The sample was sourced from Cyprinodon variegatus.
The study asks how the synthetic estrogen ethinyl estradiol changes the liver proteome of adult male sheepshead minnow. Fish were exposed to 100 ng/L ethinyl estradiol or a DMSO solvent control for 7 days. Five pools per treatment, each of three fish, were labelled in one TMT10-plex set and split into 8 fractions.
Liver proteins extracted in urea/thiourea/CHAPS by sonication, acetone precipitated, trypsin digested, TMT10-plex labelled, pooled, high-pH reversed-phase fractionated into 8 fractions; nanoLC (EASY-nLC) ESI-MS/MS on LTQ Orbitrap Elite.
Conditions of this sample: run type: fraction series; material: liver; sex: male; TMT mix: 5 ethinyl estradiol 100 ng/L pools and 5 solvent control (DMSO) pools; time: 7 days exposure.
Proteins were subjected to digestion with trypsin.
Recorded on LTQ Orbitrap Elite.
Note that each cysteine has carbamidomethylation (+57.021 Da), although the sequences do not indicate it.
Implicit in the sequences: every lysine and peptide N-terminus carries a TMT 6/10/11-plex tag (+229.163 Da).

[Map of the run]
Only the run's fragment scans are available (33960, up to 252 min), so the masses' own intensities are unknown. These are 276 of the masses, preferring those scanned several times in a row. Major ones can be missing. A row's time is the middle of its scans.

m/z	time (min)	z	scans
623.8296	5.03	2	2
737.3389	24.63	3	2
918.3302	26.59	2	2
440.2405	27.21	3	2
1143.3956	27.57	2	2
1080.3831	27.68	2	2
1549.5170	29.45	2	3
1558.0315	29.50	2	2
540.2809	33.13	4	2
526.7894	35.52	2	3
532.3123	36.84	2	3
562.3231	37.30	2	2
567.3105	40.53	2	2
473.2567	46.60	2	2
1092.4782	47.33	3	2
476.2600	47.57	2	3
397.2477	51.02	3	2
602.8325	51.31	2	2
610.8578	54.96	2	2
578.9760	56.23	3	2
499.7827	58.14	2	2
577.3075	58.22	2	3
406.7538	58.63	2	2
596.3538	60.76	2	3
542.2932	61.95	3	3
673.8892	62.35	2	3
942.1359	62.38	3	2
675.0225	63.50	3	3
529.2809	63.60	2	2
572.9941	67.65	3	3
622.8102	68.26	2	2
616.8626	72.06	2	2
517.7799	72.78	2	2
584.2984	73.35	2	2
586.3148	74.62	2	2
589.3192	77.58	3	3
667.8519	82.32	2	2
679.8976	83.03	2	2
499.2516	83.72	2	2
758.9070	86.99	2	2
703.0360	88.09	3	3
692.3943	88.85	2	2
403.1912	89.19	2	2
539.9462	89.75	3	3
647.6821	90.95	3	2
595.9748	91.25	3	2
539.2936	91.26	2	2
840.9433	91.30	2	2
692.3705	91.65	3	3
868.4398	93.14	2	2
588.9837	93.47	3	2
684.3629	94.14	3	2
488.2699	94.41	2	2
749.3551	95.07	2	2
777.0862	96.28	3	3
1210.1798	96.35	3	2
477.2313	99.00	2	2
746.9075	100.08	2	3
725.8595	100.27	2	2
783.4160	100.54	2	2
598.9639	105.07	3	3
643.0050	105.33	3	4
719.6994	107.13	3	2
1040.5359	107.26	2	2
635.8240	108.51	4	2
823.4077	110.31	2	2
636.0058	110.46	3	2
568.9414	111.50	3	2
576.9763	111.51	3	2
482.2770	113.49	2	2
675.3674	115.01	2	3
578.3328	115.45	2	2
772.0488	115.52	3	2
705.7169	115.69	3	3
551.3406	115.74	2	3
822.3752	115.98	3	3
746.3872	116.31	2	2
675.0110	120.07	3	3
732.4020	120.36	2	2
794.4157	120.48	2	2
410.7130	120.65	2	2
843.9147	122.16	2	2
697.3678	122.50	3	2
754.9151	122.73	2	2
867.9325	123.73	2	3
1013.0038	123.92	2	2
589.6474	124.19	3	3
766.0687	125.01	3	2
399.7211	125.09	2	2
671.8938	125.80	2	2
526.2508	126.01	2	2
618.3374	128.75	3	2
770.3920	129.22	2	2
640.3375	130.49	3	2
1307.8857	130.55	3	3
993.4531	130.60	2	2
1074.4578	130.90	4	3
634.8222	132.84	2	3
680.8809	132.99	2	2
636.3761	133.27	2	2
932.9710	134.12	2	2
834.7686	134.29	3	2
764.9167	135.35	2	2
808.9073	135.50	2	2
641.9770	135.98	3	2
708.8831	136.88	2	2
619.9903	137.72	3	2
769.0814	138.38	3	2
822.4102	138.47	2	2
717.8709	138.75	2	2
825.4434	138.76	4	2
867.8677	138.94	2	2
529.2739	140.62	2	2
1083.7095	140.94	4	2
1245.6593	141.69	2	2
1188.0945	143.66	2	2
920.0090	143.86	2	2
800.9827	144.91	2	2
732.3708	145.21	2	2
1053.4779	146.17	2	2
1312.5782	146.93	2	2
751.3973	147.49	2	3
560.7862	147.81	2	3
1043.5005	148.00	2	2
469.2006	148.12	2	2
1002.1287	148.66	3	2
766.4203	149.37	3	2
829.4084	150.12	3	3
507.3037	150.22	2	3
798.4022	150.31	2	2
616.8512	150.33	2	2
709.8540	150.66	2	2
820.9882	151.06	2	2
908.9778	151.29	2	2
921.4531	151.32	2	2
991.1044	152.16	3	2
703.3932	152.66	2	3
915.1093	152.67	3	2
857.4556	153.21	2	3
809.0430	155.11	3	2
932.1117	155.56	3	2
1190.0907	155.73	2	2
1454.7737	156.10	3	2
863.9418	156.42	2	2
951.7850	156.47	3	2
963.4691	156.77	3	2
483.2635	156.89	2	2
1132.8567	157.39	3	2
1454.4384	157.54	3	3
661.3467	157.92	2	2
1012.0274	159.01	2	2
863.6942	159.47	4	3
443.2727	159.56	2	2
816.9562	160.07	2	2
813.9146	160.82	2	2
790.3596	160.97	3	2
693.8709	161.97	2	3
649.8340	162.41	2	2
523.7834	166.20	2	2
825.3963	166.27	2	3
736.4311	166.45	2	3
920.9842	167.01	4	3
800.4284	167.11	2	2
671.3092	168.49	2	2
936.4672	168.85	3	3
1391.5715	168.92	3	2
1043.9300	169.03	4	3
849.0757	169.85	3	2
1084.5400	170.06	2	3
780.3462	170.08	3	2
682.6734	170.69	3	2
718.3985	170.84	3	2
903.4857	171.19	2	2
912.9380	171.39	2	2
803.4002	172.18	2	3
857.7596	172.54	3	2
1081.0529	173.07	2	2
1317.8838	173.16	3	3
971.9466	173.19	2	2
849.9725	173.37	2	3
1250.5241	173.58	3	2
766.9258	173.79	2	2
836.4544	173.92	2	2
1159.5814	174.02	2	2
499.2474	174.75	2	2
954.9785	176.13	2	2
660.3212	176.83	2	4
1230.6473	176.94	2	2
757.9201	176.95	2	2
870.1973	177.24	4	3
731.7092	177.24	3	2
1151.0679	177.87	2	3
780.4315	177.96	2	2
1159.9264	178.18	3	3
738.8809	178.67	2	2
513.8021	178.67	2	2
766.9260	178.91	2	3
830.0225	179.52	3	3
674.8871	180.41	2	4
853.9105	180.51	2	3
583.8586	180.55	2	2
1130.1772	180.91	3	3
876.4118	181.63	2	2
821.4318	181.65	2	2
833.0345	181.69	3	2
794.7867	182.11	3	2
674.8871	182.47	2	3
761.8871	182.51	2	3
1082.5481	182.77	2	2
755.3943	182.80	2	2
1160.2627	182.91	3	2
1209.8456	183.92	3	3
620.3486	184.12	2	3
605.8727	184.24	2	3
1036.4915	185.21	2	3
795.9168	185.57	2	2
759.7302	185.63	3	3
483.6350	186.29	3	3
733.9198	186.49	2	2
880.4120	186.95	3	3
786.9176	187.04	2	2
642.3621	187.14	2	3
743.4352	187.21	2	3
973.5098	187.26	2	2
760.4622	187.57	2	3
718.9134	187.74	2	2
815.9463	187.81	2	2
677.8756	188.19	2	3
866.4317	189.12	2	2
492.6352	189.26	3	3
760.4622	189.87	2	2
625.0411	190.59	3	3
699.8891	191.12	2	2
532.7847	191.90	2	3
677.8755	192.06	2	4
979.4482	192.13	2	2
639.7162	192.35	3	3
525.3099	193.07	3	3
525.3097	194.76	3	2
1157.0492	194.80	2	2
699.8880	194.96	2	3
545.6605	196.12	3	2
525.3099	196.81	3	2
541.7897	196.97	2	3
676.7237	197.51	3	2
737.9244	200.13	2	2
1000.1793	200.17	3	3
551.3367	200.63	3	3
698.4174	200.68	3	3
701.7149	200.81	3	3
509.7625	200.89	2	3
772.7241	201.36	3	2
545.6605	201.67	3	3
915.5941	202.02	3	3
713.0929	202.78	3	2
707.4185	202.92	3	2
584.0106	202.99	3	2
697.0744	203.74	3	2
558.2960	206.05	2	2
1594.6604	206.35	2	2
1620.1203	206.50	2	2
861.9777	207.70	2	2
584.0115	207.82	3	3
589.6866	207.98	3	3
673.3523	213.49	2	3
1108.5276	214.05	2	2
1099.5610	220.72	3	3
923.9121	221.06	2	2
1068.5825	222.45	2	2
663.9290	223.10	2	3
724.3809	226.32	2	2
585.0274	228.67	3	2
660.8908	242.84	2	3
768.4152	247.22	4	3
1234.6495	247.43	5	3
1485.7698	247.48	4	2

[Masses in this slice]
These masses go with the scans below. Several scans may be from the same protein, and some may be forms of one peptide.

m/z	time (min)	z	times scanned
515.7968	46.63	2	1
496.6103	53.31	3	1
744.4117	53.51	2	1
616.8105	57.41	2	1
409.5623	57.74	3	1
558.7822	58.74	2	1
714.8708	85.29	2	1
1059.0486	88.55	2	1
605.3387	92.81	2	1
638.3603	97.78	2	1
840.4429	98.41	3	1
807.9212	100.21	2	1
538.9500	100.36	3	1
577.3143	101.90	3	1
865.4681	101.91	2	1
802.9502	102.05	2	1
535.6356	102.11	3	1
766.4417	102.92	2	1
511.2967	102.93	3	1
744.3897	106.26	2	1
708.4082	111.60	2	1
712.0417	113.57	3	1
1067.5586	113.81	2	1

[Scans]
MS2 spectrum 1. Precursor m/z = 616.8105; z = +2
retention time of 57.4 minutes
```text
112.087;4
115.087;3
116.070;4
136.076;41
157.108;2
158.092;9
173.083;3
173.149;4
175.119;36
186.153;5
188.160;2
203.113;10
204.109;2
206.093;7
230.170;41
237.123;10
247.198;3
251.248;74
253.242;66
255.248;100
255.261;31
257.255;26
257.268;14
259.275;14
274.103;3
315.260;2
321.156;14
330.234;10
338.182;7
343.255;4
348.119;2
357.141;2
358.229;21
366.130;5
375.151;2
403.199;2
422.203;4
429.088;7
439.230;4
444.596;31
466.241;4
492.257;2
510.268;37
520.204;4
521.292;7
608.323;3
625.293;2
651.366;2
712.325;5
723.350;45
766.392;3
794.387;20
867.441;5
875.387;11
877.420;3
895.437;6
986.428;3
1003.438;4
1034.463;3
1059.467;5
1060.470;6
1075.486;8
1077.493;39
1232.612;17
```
Peaks accounted for: [(175.119, "y1 +R"), (338.182, "y2 +Y"), (439.230, "y3 +T"), (510.268, "y4 +A"), (625.293, "y5 +D"), (712.325, "y6 +S"), (875.387, "y7 +Y"), (358.229, "b1 +Q"), (521.292, "b2 +Y"), (608.323, "b3 +S"), (723.350, "b4 +D"), (794.387, "b5 +A"), (895.437, "b6 +T"), (157.108, "y1-H2O"), (158.092, "y1-NH3"), (321.156, "y2-NH3"), (422.203, "y3-NH3"), (492.257, "y4-H2O"), (877.420, "b6-H2O"), (330.234, "a1"), (766.392, "a5"), (867.441, "a6"), (1232.612, "p"), (274.103, "internal-SDA"), (348.119, "internal-YSD-H2O"), (366.130, "internal-YSD"), (375.151, "internal-SDAT"), (112.087, "imm. R-NH3"), (136.076, "imm. Y"), (230.170, "cleaved tag")]
Potential peptides:
#1 QYSDATYR (confidence 0.99)
Protein: ferroxidase (A0A3Q2CWC1)

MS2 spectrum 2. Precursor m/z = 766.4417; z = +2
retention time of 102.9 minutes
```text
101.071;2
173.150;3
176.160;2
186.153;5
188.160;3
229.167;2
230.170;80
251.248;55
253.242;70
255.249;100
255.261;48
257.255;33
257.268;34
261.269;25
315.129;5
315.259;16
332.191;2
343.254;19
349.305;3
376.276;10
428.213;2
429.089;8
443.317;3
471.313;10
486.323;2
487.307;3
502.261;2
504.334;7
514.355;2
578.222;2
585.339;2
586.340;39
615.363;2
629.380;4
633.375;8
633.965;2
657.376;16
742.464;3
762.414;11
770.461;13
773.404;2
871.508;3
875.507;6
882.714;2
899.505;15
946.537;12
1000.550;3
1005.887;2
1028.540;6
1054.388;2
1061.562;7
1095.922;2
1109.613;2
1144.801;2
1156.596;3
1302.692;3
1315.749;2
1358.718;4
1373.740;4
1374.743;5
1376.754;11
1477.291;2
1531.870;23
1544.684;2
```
Peaks accounted for: [(376.276, "y1 +K"), (504.334, "y2 +Q"), (633.375, "y3 +E"), (762.414, "y4 +E"), (875.507, "y5 +L"), (946.537, "y6 +A"), (1061.562, "y7 +D"), (343.254, "b1 +L"), (471.313, "b2 +Q"), (586.340, "b3 +D"), (657.376, "b4 +A"), (770.461, "b5 +L"), (899.505, "b6 +E"), (1028.540, "b7 +E"), (1156.596, "b8 +Q"), (486.323, "y2-H2O"), (487.307, "y2-NH3"), (615.363, "y3-H2O"), (315.259, "a1"), (443.317, "a2"), (629.380, "a4"), (742.464, "a5"), (871.508, "a6"), (1000.550, "a7"), (1531.870, "p"), (315.129, "internal-QDA"), (428.213, "internal-QDAL"), (101.071, "imm. Q"), (230.170, "cleaved tag")]
Potential peptides:
#1 LQDALEEQK (confidence 0.99)
Protein: Keratin 18a, tandem duplicate 1 (A0A3Q2DAG1) (or a close relative)

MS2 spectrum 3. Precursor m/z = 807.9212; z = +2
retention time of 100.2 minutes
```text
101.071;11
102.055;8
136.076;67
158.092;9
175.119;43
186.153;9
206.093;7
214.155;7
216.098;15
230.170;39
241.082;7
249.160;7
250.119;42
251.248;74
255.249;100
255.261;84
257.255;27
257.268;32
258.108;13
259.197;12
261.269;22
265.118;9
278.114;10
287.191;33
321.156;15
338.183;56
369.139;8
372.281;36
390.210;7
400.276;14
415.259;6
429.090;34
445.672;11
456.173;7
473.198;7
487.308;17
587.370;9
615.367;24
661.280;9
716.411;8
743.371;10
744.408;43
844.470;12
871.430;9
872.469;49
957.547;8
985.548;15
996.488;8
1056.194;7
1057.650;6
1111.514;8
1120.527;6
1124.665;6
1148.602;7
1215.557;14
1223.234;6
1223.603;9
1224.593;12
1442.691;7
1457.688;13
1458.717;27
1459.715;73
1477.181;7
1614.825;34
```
Peaks accounted for: [(175.119, "y1 +R"), (338.183, "y2 +Y"), (743.371, "y5 +LYE"), (871.430, "y6 +Q"), (1215.557, "y9 +SQE"), (287.191, "b1 +G"), (400.276, "b2 +I"), (487.308, "b3 +S"), (615.367, "b4 +Q"), (744.408, "b5 +E"), (872.469, "b6 +Q"), (985.548, "b7 +L"), (158.092, "y1-NH3"), (321.156, "y2-NH3"), (1111.514, "y8-NH3"), (259.197, "a1"), (372.281, "a2"), (587.370, "a4"), (716.411, "a5"), (844.470, "a6"), (1614.825, "p"), (456.173, "internal-YEY"), (473.198, "internal-SQEQ"), (101.071, "imm. Q"), (102.055, "imm. E"), (136.076, "imm. Y"), (230.170, "cleaved tag")]
Potential peptides:
#1 GISQEQLYEYR (confidence 0.99)
Protein: Actinin alpha 4 (A0A3Q2DD20)

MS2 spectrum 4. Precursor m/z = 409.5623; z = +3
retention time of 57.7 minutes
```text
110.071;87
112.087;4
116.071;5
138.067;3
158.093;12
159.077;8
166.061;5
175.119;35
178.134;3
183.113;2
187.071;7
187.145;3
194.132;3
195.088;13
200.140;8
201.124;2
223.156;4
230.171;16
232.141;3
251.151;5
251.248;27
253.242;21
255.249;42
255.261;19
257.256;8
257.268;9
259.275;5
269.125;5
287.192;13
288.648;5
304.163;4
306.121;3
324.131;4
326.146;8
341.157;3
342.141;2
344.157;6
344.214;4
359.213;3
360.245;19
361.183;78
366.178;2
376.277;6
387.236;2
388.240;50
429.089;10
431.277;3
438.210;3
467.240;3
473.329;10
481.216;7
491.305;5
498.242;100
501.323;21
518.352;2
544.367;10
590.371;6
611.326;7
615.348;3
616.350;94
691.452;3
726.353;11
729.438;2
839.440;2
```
Peaks accounted for: [(175.119, "y1 +R"), (304.163, "y2 +E"), (361.183, "y3 +G"), (498.242, "y4 +H"), (611.326, "y5 +L"), (726.353, "y6 +D"), (839.440, "y7 +L"), (287.192, "b1 +G"), (388.240, "b2 +T"), (501.323, "b3 +L"), (616.350, "b4 +D"), (729.438, "b5 +L"), (158.093, "y1-NH3"), (344.157, "y3-NH3"), (481.216, "y4-NH3"), (360.245, "a2"), (473.329, "a3"), (159.077, "internal-GE-CO"), (187.071, "internal-GE"), (195.088, "internal-HG"), (223.156, "internal-LH-CO"), (251.151, "internal-LH"), (306.121, "internal-HGE-H2O"), (324.131, "internal-HGE"), (366.178, "internal-DLH"), (110.071, "imm. H"), (112.087, "imm. R-NH3"), (230.171, "cleaved tag")]
Potential peptides:
#1 GTLDLHGER (confidence 0.99)
Protein: ferroxidase (A0A3Q2CWC1)

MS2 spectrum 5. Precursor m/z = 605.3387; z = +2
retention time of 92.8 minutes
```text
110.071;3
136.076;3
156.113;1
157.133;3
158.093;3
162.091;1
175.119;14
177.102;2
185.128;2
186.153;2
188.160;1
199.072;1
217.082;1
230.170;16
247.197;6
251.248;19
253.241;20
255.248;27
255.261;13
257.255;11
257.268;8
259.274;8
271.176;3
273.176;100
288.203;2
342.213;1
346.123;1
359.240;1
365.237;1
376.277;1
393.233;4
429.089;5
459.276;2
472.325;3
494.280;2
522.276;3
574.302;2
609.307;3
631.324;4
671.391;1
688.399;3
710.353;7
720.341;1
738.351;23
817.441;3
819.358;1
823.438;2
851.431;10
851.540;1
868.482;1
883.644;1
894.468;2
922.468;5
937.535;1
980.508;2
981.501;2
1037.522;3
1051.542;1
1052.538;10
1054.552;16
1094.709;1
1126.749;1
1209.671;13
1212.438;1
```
Peaks accounted for: [(175.119, "y1 +R"), (288.203, "y2 +I"), (359.240, "y3 +A"), (472.325, "y4 +L"), (688.399, "y6 +SE"), (817.441, "y7 +E"), (393.233, "b1 +Y"), (522.276, "b2 +E"), (609.307, "b3 +S"), (738.351, "b4 +E"), (851.431, "b5 +L"), (922.468, "b6 +A"), (158.093, "y1-NH3"), (271.176, "y2-NH3"), (342.213, "y3-NH3"), (720.341, "b4-H2O"), (365.237, "a1"), (494.280, "a2"), (710.353, "a4"), (823.438, "a5"), (1209.671, "p"), (346.123, "internal-ESE"), (136.076, "imm. Y"), (230.170, "cleaved tag")]
Potential peptides:
#1 YESELAIR (confidence 0.99)
Protein: Keratin 18a, tandem duplicate 1 (A0A3Q2DAG1) (or a close relative)

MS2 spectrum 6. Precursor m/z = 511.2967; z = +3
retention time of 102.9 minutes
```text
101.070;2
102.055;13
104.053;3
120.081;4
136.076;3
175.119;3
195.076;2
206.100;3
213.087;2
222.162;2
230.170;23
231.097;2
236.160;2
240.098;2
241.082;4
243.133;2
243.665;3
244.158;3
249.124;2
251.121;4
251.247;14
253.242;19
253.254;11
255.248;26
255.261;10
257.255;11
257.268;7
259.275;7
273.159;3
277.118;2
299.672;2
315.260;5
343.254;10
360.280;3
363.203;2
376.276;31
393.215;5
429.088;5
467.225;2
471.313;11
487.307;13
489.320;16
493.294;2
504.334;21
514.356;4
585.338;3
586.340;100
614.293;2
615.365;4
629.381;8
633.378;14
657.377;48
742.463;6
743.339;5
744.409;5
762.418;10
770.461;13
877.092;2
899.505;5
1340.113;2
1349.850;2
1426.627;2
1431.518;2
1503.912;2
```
Same neutral mass as scan 2, at another charge and at about the same time. Shared peaks include scan 2's b3, b4, b5, b6, y1, y2, y3 and y4.
Peaks accounted for: [(376.276, "y1 +K"), (504.334, "y2 +Q"), (633.378, "y3 +E"), (762.418, "y4 +E"), (343.254, "b1 +L"), (471.313, "b2 +Q"), (586.340, "b3 +D"), (657.377, "b4 +A"), (770.461, "b5 +L"), (899.505, "b6 +E"), (487.307, "y2-NH3"), (244.158, "y2-NH3++"), (615.365, "y3-H2O"), (744.409, "y4-H2O"), (315.260, "a1"), (629.381, "a4"), (742.463, "a5"), (243.133, "internal-LE"), (101.070, "imm. Q"), (102.055, "imm. E"), (230.170, "cleaved tag")]
Potential peptides:
#1 LQDALEEQK (confidence 0.99)
Protein: Keratin 18a, tandem duplicate 1 (A0A3Q2DAG1) (or a close relative)

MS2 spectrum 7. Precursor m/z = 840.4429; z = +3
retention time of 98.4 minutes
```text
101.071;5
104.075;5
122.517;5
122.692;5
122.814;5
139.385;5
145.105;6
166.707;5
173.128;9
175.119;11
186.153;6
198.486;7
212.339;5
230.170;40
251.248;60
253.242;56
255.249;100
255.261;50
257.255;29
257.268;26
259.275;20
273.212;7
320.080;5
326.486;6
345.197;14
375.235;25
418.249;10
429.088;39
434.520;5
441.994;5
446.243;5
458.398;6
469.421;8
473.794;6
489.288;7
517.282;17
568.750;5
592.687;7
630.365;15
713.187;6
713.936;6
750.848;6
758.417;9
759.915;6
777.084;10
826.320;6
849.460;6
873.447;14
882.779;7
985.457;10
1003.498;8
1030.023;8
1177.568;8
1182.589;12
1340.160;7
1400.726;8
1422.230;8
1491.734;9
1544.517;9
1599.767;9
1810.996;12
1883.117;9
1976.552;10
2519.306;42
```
Peaks accounted for: [(175.119, "y1 +R"), (375.235, "y3 +SL"), (345.197, "b1 +D"), (446.243, "b2 +T"), (517.282, "b3 +A"), (630.365, "b4 +L"), (758.417, "b5 +Q"), (873.447, "b6 +D"), (985.457, "b7-NH3"), (849.460, "b11-NH3++"), (418.249, "a2"), (489.288, "a3"), (2519.306, "p"), (101.071, "imm. Q"), (230.170, "cleaved tag")]
Potential peptides:
#1 DTALQDELNKQNSNDSLR (confidence 0.90)
Protein: Actinin alpha 4 (A0A3Q2DD20)

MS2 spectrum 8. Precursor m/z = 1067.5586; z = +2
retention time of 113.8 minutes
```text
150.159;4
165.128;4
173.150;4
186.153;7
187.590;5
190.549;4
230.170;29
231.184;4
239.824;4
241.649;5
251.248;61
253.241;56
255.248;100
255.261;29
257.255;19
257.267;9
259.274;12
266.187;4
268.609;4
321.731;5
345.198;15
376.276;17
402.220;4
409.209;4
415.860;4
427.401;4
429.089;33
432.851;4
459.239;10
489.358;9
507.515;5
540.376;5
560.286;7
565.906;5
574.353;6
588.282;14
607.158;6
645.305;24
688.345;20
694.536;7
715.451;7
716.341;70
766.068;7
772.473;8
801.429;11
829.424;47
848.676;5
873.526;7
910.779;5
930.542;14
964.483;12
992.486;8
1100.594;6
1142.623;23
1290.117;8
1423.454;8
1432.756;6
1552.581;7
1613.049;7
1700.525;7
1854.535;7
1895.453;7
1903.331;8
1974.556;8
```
Peaks accounted for: [(376.276, "y1 +K"), (489.358, "y2 +L"), (715.451, "y4 +PE"), (772.473, "y5 +G"), (873.526, "y6 +T"), (930.542, "y7 +G"), (1142.623, "y9 +PD"), (345.198, "b1 +D"), (459.239, "b2 +N"), (588.282, "b3 +E"), (645.305, "b4 +G"), (716.341, "b5 +A"), (829.424, "b6 +L"), (992.486, "b7 +Y"), (560.286, "a3"), (688.345, "a5"), (801.429, "a6"), (230.170, "cleaved tag")]
Potential peptides:
#1 DNEGALYPDGTGPELK (confidence 0.99)
Protein: ferroxidase (A0A3Q2CWC1)

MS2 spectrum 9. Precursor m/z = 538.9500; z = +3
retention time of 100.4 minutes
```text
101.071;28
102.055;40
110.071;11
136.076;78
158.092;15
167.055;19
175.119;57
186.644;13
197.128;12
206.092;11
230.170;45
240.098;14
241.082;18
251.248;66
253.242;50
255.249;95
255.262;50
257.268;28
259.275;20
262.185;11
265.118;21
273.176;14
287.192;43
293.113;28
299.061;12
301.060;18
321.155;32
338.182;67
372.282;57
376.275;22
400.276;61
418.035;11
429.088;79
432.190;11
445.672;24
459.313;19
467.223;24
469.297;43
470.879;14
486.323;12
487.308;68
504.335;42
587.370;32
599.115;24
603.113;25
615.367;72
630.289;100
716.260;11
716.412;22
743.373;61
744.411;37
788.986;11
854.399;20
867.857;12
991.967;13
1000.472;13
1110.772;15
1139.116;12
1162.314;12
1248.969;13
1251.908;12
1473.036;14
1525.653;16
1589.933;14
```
The same neutral mass as scan 3, at another charge and at about the same time. The peaks in common include that scan's b1, b2, b3, b4, b5, y1, y2 and y5.
Peaks accounted for: [(175.119, "y1 +R"), (338.182, "y2 +Y"), (467.223, "y3 +E"), (630.289, "y4 +Y"), (743.373, "y5 +L"), (1000.472, "y7 +EQ"), (287.192, "b1 +G"), (400.276, "b2 +I"), (487.308, "b3 +S"), (615.367, "b4 +Q"), (744.411, "b5 +E"), (158.092, "y1-NH3"), (321.155, "y2-NH3"), (854.399, "y6-NH3"), (469.297, "b3-H2O"), (372.282, "a2"), (459.313, "a3"), (587.370, "a4"), (716.412, "a5"), (265.118, "internal-YE-CO"), (293.113, "internal-YE"), (101.071, "imm. Q"), (102.055, "imm. E"), (136.076, "imm. Y"), (230.170, "cleaved tag")]
Potential peptides:
#1 GISQEQLYEYR (confidence 0.99)
Protein: Actinin alpha 4 (A0A3Q2DD20)

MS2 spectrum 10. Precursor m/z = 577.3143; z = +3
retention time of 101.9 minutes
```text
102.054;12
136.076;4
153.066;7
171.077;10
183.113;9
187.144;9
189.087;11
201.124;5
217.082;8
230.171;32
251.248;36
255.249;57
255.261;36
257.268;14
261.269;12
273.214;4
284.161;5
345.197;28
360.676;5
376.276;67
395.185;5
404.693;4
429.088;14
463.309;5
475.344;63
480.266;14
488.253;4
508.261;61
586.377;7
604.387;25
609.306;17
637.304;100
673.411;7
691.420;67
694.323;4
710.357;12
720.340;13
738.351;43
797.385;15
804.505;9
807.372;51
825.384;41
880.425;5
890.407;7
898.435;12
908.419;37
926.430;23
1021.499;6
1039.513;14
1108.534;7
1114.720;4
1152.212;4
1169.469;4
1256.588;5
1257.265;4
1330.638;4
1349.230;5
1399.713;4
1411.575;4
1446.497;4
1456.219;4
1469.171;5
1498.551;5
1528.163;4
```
Peaks accounted for: [(376.276, "y1 +K"), (475.344, "y2 +V"), (604.387, "y3 +E"), (691.420, "y4 +S"), (804.505, "y5 +L"), (345.197, "b1 +D"), (508.261, "b2 +Y"), (637.304, "b3 +E"), (738.351, "b4 +T"), (825.384, "b5 +S"), (926.430, "b6 +T"), (1039.513, "b7 +L"), (586.377, "y3-H2O"), (673.411, "y4-H2O"), (720.340, "b4-H2O"), (807.372, "b5-H2O"), (908.419, "b6-H2O"), (1021.499, "b7-H2O"), (1108.534, "b8-H2O"), (480.266, "a2"), (609.306, "a3"), (710.357, "a4"), (797.385, "a5"), (898.435, "a6"), (171.077, "internal-TS-H2O"), (183.113, "internal-LS-H2O"), (189.087, "internal-TS"), (201.124, "internal-LS"), (217.082, "internal-SE"), (102.054, "imm. E"), (136.076, "imm. Y"), (230.171, "cleaved tag")]
Potential peptides:
#1 DYETSTLSEVK (confidence 0.99)
Protein: Actinin alpha 4 (A0A3Q2DD20)

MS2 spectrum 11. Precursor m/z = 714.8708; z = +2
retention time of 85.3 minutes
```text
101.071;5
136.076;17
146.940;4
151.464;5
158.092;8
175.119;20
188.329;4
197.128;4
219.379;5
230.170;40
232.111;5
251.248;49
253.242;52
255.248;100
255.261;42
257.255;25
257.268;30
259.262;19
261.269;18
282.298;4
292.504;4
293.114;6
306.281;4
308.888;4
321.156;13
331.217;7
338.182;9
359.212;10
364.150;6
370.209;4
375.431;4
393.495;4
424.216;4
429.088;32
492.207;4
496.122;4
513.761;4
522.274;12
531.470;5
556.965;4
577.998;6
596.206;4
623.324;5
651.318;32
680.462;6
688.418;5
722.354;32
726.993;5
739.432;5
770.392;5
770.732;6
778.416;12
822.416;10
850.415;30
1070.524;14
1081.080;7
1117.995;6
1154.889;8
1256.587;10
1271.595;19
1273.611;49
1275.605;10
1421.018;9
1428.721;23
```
Peaks accounted for: [(175.119, "y1 +R"), (338.182, "y2 +Y"), (778.416, "y6"), (1070.524, "y8 +YE"), (359.212, "b1 +E"), (522.274, "b2 +Y"), (651.318, "b3 +E"), (722.354, "b4 +A"), (850.415, "b5 +Q"), (158.092, "y1-NH3"), (321.156, "y2-NH3"), (331.217, "a1"), (623.324, "a3"), (822.416, "a5"), (1428.721, "p"), (364.150, "internal-YEA"), (370.209, "internal-QLQ"), (492.207, "internal-YEAQ"), (101.071, "imm. Q"), (136.076, "imm. Y"), (230.170, "cleaved tag")]
Potential peptides:
#1 EYEAQLQYR (confidence 0.99)
Protein: ATP-binding cassette sub-family F member 3 (A0A3Q2DZD0)

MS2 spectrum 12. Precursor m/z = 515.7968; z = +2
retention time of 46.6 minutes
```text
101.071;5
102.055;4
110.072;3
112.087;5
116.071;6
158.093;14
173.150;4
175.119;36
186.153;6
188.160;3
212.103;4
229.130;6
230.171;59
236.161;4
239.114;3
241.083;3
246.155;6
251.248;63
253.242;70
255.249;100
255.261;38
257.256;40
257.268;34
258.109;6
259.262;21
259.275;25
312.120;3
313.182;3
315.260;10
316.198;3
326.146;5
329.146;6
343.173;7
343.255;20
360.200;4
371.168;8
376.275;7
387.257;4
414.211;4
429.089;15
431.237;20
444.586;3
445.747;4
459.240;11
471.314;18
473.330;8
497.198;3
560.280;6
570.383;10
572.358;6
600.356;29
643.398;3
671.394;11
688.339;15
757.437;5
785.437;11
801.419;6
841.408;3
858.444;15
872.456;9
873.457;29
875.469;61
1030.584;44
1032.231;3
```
Peaks accounted for: [(175.119, "y1 +R"), (246.155, "y2 +A"), (360.200, "y3 +N"), (431.237, "y4 +A"), (560.280, "y5 +E"), (688.339, "y6 +Q"), (343.255, "b1 +I"), (471.314, "b2 +Q"), (600.356, "b3 +E"), (671.394, "b4 +A"), (785.437, "b5 +N"), (158.093, "y1-NH3"), (229.130, "y2-NH3"), (343.173, "y3-NH3"), (414.211, "y4-NH3"), (315.260, "a1"), (572.358, "a3"), (643.398, "a4"), (757.437, "a5"), (1030.584, "p"), (329.146, "internal-QEA"), (101.071, "imm. Q"), (102.055, "imm. E"), (112.087, "imm. R-NH3"), (230.171, "cleaved tag")]
Potential peptides:
#1 IQEANAR (confidence 0.99)
Protein: LLGL scribble cell polarity complex component 2 (A0A3Q2DP60)

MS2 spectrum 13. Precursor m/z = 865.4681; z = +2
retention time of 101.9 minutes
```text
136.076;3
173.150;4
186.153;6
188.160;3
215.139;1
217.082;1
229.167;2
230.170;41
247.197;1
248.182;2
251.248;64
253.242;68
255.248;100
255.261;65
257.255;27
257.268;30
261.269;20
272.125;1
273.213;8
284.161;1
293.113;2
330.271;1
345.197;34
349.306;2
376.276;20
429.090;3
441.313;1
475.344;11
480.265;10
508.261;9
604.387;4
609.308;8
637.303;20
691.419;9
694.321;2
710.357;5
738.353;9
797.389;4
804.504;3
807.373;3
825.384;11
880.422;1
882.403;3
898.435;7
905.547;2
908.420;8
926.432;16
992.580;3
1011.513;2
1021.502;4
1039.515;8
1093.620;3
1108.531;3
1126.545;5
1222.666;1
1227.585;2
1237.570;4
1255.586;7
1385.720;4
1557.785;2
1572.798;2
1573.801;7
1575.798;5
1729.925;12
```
Same neutral mass as scan 10, in a different charge state and at about the same time. Shared peaks include scan 10's b5, b6, b7, y1, y2, y3, y4 and y5.
Peaks accounted for: [(376.276, "y1 +K"), (475.344, "y2 +V"), (604.387, "y3 +E"), (691.419, "y4 +S"), (804.504, "y5 +L"), (905.547, "y6 +T"), (992.580, "y7 +S"), (1222.666, "y9 +ET"), (345.197, "b1 +D"), (508.261, "b2 +Y"), (637.303, "b3 +E"), (738.353, "b4 +T"), (825.384, "b5 +S"), (926.432, "b6 +T"), (1039.515, "b7 +L"), (1126.545, "b8 +S"), (1255.586, "b9 +E"), (807.373, "b5-H2O"), (908.420, "b6-H2O"), (1021.502, "b7-H2O"), (1108.531, "b8-H2O"), (1237.570, "b9-H2O"), (480.265, "a2"), (609.308, "a3"), (710.357, "a4"), (797.389, "a5"), (898.435, "a6"), (1011.513, "a7"), (1729.925, "p"), (136.076, "imm. Y"), (230.170, "cleaved tag")]
Potential peptides:
#1 DYETSTLSEVK (confidence 0.99)
Protein: Actinin alpha 4 (A0A3Q2DD20)

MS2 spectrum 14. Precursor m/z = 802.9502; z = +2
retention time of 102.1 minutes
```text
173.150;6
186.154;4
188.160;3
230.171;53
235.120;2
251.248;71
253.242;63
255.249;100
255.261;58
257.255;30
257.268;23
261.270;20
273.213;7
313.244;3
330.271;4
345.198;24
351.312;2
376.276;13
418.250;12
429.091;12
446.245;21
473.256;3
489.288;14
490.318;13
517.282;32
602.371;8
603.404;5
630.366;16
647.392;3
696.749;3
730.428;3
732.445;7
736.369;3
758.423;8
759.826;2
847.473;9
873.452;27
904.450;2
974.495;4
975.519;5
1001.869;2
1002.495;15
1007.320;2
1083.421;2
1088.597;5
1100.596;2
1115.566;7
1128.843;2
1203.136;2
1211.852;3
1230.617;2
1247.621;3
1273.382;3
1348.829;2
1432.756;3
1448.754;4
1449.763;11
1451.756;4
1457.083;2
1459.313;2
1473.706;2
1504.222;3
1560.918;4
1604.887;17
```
Compared with scan 7, the neutral mass is about 914.42 Da lighter. Recurring here: that scan's b1, b2, b3, b4, b5 and b6.
Peaks accounted for: [(376.276, "y1 +K"), (490.318, "y2 +N"), (603.404, "y3 +L"), (732.445, "y4 +E"), (847.473, "y5 +D"), (345.198, "b1 +D"), (446.245, "b2 +T"), (517.282, "b3 +A"), (630.366, "b4 +L"), (758.423, "b5 +Q"), (873.452, "b6 +D"), (1002.495, "b7 +E"), (418.250, "a2"), (489.288, "a3"), (602.371, "a4"), (730.428, "a5"), (974.495, "a7"), (1604.887, "p"), (230.171, "cleaved tag")]
Potential peptides:
#1 DTALQDELNK (confidence 0.99)
Protein: Actinin alpha 4 (A0A3Q2DD20)

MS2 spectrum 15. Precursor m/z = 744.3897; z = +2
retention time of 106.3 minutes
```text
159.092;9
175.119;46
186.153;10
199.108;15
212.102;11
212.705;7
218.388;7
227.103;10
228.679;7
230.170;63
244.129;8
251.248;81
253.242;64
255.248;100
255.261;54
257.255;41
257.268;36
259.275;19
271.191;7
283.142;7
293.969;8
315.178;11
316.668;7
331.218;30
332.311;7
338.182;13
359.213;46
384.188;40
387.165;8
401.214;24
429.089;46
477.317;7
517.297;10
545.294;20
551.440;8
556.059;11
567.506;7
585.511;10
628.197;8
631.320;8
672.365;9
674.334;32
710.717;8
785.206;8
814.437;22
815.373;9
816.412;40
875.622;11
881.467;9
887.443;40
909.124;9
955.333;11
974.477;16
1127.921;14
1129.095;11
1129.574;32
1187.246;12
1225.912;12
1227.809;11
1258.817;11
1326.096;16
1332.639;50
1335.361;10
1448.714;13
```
Peaks accounted for: [(175.119, "y1 +R"), (401.214, "y3 +PE"), (672.365, "y6 +ASL"), (814.437, "y8 +AA"), (1129.574, "y10 +WE"), (359.213, "b1 +E"), (545.294, "b2 +W"), (674.334, "b3 +E"), (816.412, "b5 +AA"), (887.443, "b6 +A"), (974.477, "b7 +S"), (384.188, "y3-NH3"), (331.218, "a1"), (517.297, "a2"), (387.165, "internal-WEA"), (159.092, "imm. W"), (230.170, "cleaved tag")]
Potential peptides:
#1 EWEAAASLPER (confidence 0.99)
Protein: Short chain dehydrogenase/reductase family 39U, member 1 (A0A3Q2DSK5)

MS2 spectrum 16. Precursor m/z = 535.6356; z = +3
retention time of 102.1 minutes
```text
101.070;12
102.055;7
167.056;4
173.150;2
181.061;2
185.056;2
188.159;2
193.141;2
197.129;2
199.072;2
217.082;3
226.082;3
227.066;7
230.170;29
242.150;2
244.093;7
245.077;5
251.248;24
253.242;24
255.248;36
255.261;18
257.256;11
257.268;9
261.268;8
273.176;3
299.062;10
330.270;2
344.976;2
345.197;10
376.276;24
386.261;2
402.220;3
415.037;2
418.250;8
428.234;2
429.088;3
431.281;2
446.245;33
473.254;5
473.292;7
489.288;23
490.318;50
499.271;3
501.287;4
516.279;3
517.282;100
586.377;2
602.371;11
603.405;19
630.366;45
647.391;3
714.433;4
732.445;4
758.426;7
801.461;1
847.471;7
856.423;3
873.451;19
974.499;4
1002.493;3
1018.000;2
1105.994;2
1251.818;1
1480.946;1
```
Same neutral mass as scan 14, in a different charge state and at about the same time. Shared peaks include scan 14's b5, b6, b7, y1, y2, y3, y4 and y5.
Peaks accounted for: [(376.276, "y1 +K"), (490.318, "y2 +N"), (603.405, "y3 +L"), (732.445, "y4 +E"), (847.471, "y5 +D"), (345.197, "b1 +D"), (446.245, "b2 +T"), (517.282, "b3 +A"), (630.366, "b4 +L"), (758.426, "b5 +Q"), (873.451, "b6 +D"), (1002.493, "b7 +E"), (473.292, "y2-NH3"), (586.377, "y3-NH3"), (714.433, "y4-H2O"), (428.234, "b2-H2O"), (499.271, "b3-H2O"), (856.423, "b6-NH3"), (418.250, "a2"), (489.288, "a3"), (602.371, "a4"), (974.499, "a7"), (217.082, "internal-DE-CO"), (227.066, "internal-DE-H2O"), (242.150, "internal-LQ"), (244.093, "internal-QD"), (245.077, "internal-DE"), (101.070, "imm. Q"), (102.055, "imm. E"), (230.170, "cleaved tag")]
Potential peptides:
#1 DTALQDELNK (confidence 0.99)
Protein: Actinin alpha 4 (A0A3Q2DD20)

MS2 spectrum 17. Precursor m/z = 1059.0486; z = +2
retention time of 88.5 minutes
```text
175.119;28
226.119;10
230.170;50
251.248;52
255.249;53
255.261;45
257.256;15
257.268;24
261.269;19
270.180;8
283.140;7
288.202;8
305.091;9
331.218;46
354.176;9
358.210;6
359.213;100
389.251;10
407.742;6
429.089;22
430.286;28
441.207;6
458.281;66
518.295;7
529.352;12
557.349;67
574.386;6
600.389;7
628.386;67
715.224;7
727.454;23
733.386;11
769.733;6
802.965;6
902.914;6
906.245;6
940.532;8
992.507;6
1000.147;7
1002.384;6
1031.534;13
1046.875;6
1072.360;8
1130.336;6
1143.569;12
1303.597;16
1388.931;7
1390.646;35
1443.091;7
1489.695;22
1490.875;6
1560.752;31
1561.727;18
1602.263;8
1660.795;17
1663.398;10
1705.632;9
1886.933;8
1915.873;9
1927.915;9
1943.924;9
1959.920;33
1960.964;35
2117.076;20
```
Peaks accounted for: [(175.119, "y1 +R"), (288.202, "y2 +I"), (389.251, "y3 +T"), (518.295, "y4 +E"), (733.386, "y6 +SQ"), (1143.569, "y10"), (1303.597, "y11 +C"), (1390.646, "y12 +S"), (1489.695, "y13 +V"), (1560.752, "y14 +A"), (359.213, "b1 +E"), (458.281, "b2 +V"), (557.349, "b3 +V"), (628.386, "b4 +A"), (727.454, "b5 +V"), (1031.534, "b8 +SCG"), (331.218, "a1"), (430.286, "a2"), (529.352, "a3"), (600.389, "a4"), (2117.076, "p"), (226.119, "internal-PQ"), (270.180, "internal-VVA"), (283.140, "internal-GPQ"), (305.091, "internal-SCG"), (354.176, "internal-PQQ"), (441.207, "internal-PQQS"), (230.170, "cleaved tag")]
Potential peptides:
#1 EVVAVSCGPQQSQETIR (confidence 0.99)
Protein: Electron transfer flavoprotein subunit beta (A0A3Q2DAM2)

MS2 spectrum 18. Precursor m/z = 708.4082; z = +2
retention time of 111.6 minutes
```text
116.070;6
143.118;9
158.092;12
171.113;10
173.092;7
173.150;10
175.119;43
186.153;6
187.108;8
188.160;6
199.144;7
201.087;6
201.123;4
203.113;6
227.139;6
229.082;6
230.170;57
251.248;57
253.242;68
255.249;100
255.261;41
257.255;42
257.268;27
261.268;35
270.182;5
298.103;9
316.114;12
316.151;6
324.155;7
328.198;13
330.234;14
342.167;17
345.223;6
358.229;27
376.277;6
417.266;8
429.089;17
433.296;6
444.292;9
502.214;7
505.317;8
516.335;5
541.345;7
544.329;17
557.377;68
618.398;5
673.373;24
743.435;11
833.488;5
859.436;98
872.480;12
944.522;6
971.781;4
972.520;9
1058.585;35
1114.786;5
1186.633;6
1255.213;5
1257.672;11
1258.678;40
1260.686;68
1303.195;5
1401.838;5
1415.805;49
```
Peaks accounted for: [(175.119, "y1 +R"), (345.223, "y3 +GL"), (444.292, "y4 +V"), (557.377, "y5 +I"), (743.435, "y7 +AD"), (872.480, "y8 +E"), (1058.585, "y10 +SV"), (358.229, "b1 +Q"), (544.329, "b3 +SV"), (673.373, "b4 +E"), (859.436, "b6 +AD"), (972.520, "b7 +I"), (158.092, "y1-NH3"), (328.198, "y3-NH3"), (330.234, "a1"), (417.266, "a2"), (516.335, "a3"), (944.522, "a7"), (1415.805, "p"), (270.182, "internal-IVG"), (298.103, "internal-EAD-H2O"), (316.114, "internal-EAD"), (316.151, "internal-SVE"), (230.170, "cleaved tag")]
Potential peptides:
#1 QSVEADIVGLR (confidence 0.99)
Protein: Keratin 18a, tandem duplicate 1 (A0A3Q2DAG1) (or a close relative)

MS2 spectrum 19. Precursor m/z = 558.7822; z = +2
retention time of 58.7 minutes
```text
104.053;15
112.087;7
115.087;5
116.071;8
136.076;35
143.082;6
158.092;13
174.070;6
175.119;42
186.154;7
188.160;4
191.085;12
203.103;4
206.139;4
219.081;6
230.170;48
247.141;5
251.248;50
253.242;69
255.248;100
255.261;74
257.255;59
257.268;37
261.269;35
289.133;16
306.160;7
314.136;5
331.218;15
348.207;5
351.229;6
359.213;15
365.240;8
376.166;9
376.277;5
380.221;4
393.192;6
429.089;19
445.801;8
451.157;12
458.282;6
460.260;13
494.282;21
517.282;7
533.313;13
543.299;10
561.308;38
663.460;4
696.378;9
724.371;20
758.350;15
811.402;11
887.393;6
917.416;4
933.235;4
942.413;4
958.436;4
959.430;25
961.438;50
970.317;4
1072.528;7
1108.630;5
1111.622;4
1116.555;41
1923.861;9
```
Peaks accounted for: [(175.119, "y1 +R"), (306.160, "y2 +M"), (393.192, "y3 +S"), (758.350, "y6 +TTY"), (359.213, "b1 +Q[Deamidated]"), (460.260, "b2 +T"), (561.308, "b3 +T"), (724.371, "b4 +Y"), (811.402, "b5 +S"), (158.092, "y1-NH3"), (289.133, "y2-NH3"), (376.166, "y3-NH3"), (543.299, "b3-H2O"), (331.218, "a1"), (533.313, "a3"), (696.378, "a4"), (1116.555, "p"), (104.053, "imm. M"), (112.087, "imm. R-NH3"), (136.076, "imm. Y"), (230.170, "cleaved tag")]
Potential peptides:
#1 Q[Deamidated]TTYSMR (confidence 0.99)
Protein: Keratin 18a, tandem duplicate 1 (A0A3Q2DAG1) (or a close relative)

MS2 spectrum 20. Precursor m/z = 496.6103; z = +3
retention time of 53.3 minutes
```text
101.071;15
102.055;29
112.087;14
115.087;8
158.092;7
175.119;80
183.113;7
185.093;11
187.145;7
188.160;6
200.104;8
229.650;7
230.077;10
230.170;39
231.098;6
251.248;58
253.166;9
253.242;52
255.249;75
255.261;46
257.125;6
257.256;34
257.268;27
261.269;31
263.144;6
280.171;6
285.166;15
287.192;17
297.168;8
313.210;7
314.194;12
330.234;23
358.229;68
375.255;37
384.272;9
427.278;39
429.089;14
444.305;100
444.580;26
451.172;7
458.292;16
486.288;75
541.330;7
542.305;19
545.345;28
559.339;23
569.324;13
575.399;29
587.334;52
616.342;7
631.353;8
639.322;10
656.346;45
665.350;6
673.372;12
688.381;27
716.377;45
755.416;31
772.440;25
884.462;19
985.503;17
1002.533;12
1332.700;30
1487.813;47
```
Peaks accounted for: [(175.119, "y1 +R"), (444.305, "y3 +LR"), (280.171, "y4++ +D"), (673.372, "y5 +N"), (772.440, "y6 +V"), (1002.533, "y8 +TE"), (287.192, "b1 +G"), (358.229, "b2 +A"), (486.288, "b3 +Q"), (587.334, "b4 +T"), (716.377, "b5 +E"), (158.092, "y1-NH3"), (313.210, "y2-H2O"), (314.194, "y2-NH3"), (427.278, "y3-NH3"), (542.305, "y4-NH3"), (656.346, "y5-NH3"), (755.416, "y6-NH3"), (884.462, "y7-NH3"), (985.503, "y8-NH3"), (569.324, "b4-H2O"), (330.234, "a2"), (458.292, "a3"), (559.339, "a4"), (688.381, "a5"), (1487.813, "p"), (200.104, "internal-AQ"), (230.077, "internal-ND"), (231.098, "internal-TE"), (101.071, "imm. Q"), (102.055, "imm. E"), (112.087, "imm. R-NH3"), (230.170, "cleaved tag")]
Potential peptides:
#1 GAQTEVNDLRR (confidence 0.99)
Protein: Keratin 18a, tandem duplicate 1 (A0A3Q2DAG1) (or a close relative)

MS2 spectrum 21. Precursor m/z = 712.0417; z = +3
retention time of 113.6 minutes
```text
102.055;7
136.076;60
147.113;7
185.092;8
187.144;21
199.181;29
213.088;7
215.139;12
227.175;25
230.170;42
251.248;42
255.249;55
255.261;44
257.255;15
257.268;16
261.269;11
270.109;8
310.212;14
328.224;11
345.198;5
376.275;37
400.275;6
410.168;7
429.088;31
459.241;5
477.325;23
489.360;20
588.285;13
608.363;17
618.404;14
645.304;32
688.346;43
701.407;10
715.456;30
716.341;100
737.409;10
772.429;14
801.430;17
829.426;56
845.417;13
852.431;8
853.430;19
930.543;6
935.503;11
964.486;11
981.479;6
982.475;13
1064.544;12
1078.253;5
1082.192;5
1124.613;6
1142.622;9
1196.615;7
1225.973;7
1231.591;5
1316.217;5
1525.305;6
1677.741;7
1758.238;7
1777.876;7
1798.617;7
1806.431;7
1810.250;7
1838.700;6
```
The same neutral mass as scan 8, at another charge and at about the same time. Shared peaks include that scan's b4, b5, b6, y1, y2, y4, y7 and y9.
Peaks accounted for: [(376.275, "y1 +K"), (489.360, "y2 +L"), (618.404, "y3 +E"), (715.456, "y4 +P"), (930.543, "y7 +GTG"), (1142.622, "y9 +PD"), (345.198, "b1 +D"), (459.241, "b2 +N"), (588.285, "b3 +E"), (645.304, "b4 +G"), (716.341, "b5 +A"), (829.426, "b6 +L"), (1124.613, "y9-H2O"), (688.346, "a5"), (801.430, "a6"), (270.109, "internal-PDG"), (102.055, "imm. E"), (136.076, "imm. Y"), (230.170, "cleaved tag")]
Potential peptides:
#1 DNEGALYPDGTGPELK (confidence 0.99)
Protein: ferroxidase (A0A3Q2CWC1)

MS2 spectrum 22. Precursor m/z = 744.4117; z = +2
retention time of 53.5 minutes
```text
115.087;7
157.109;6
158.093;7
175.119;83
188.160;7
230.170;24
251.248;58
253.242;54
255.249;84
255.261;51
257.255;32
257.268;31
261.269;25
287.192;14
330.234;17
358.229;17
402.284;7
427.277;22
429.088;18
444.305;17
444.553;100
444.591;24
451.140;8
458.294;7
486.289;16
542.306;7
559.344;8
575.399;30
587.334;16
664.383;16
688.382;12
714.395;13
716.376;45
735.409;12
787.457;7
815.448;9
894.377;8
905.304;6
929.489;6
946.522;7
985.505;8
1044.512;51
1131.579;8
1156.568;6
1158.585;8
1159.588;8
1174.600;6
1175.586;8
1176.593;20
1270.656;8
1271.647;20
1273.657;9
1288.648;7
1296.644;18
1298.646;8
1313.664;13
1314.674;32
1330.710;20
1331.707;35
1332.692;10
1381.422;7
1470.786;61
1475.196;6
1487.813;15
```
The same neutral mass as scan 20, at another charge and at about the same time. Shared peaks include that scan's b1, b2, b3, b4, b5, y1 and y3.
Peaks accounted for: [(175.119, "y1 +R"), (444.305, "y3 +LR"), (287.192, "b1 +G"), (358.229, "b2 +A"), (486.289, "b3 +Q"), (587.334, "b4 +T"), (716.376, "b5 +E"), (815.448, "b6 +V"), (929.489, "b7 +N"), (1044.512, "b8 +D"), (157.109, "y1-H2O"), (158.093, "y1-NH3"), (427.277, "y3-NH3"), (542.306, "y4-NH3"), (985.505, "y8-NH3"), (330.234, "a2"), (458.294, "a3"), (559.344, "a4"), (688.382, "a5"), (787.457, "a6"), (735.409, "p-H2O++"), (1487.813, "p"), (230.170, "cleaved tag")]
Potential peptides:
#1 GAQTEVNDLRR (confidence 0.99)
Protein: Keratin 18a, tandem duplicate 1 (A0A3Q2DAG1) (or a close relative)

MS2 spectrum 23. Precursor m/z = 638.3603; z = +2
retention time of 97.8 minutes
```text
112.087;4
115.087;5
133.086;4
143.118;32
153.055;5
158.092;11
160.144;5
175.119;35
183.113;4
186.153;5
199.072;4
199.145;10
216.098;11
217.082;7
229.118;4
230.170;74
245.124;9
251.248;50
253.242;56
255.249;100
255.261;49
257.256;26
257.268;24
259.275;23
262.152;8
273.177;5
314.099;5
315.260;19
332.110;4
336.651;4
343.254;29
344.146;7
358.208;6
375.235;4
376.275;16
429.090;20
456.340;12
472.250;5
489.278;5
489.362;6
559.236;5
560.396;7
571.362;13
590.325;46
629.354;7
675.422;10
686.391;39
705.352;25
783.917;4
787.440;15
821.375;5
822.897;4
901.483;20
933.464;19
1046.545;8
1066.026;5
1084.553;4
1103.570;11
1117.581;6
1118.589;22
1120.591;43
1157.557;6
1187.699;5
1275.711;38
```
Peaks accounted for: [(175.119, "y1 +R"), (262.152, "y2 +S"), (375.235, "y3 +L"), (489.278, "y4 +N"), (590.325, "y5 +T"), (705.352, "y6 +D"), (933.464, "y8 +ID"), (343.254, "b1 +L"), (456.340, "b2 +I"), (571.362, "b3 +D"), (686.391, "b4 +D"), (787.440, "b5 +T"), (901.483, "b6 +N"), (158.092, "y1-NH3"), (245.124, "y2-NH3"), (358.208, "y3-NH3"), (472.250, "y4-NH3"), (315.260, "a1"), (629.354, "p-H2O++"), (1275.711, "p"), (314.099, "internal-DDT-H2O"), (332.110, "internal-DDT"), (344.146, "internal-IDD"), (112.087, "imm. R-NH3"), (230.170, "cleaved tag")]
Potential peptides:
#1 LIDDTNLSR (confidence 0.99)
Protein: Keratin 18a, tandem duplicate 1 (A0A3Q2DAG1) (or a close relative)

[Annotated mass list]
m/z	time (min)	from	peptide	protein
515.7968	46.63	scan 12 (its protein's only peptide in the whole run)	IQEANAR	LLGL scribble cell polarity complex component 2 (A0A3Q2DP60) (rests on one peptide)
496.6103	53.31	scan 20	GAQTEVNDLRR	Keratin 18a, tandem duplicate 1 (A0A3Q2DAG1) (or a close relative)
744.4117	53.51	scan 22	GAQTEVNDLRR	Keratin 18a, tandem duplicate 1 (A0A3Q2DAG1) (or a close relative)
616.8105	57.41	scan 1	QYSDATYR	ferroxidase (A0A3Q2CWC1)
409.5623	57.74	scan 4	GTLDLHGER	ferroxidase (A0A3Q2CWC1)
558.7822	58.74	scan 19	Q[Deamidated]TTYSMR	Keratin 18a, tandem duplicate 1 (A0A3Q2DAG1) (or a close relative)
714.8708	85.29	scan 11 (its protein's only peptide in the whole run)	EYEAQLQYR	ATP-binding cassette sub-family F member 3 (A0A3Q2DZD0) (rests on one peptide)
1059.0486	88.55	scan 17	EVVAVSCGPQQSQETIR	Electron transfer flavoprotein subunit beta (A0A3Q2DAM2)
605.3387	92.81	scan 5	YESELAIR	Keratin 18a, tandem duplicate 1 (A0A3Q2DAG1) (or a close relative)
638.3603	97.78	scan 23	LIDDTNLSR	Keratin 18a, tandem duplicate 1 (A0A3Q2DAG1) (or a close relative)
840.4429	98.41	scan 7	DTALQDELNKQNSNDSLR	Actinin alpha 4 (A0A3Q2DD20)
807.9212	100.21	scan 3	GISQEQLYEYR	Actinin alpha 4 (A0A3Q2DD20)
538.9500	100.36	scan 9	GISQEQLYEYR	Actinin alpha 4 (A0A3Q2DD20)
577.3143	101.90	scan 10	DYETSTLSEVK	Actinin alpha 4 (A0A3Q2DD20)
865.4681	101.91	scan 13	DYETSTLSEVK	Actinin alpha 4 (A0A3Q2DD20)
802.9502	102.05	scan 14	DTALQDELNK	Actinin alpha 4 (A0A3Q2DD20)
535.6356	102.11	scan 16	DTALQDELNK	Actinin alpha 4 (A0A3Q2DD20)
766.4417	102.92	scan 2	LQDALEEQK	Keratin 18a, tandem duplicate 1 (A0A3Q2DAG1) (or a close relative)
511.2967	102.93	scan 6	LQDALEEQK	Keratin 18a, tandem duplicate 1 (A0A3Q2DAG1) (or a close relative)
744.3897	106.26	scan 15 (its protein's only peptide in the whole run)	EWEAAASLPER	Short chain dehydrogenase/reductase family 39U, member 1 (A0A3Q2DSK5) (rests on one peptide)
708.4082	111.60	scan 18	QSVEADIVGLR	Keratin 18a, tandem duplicate 1 (A0A3Q2DAG1) (or a close relative)
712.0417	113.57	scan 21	DNEGALYPDGTGPELK	ferroxidase (A0A3Q2CWC1)
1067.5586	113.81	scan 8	DNEGALYPDGTGPELK	ferroxidase (A0A3Q2CWC1)

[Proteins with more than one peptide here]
- Scans 1, 4, 8 and 21: 3 peptides of ferroxidase (A0A3Q2CWC1). These scans cover residues 76-83, 131-146 and 205-213 of its 1071 residues.
- Scans 2, 5, 6, 18, 19, 20, 22 and 23: 6 peptides of Keratin 18a, tandem duplicate 1 (A0A3Q2DAG1). These scans cover residues 6-12, 174-192, 194-202, 297-307 and 397-405 of its 434 residues.
- Scans 3, 7, 9, 10, 13, 14 and 16: 4 peptides of Actinin alpha 4 (A0A3Q2DD20). These scans cover residues 427-437, 621-638 and 748-758 of its 898 residues.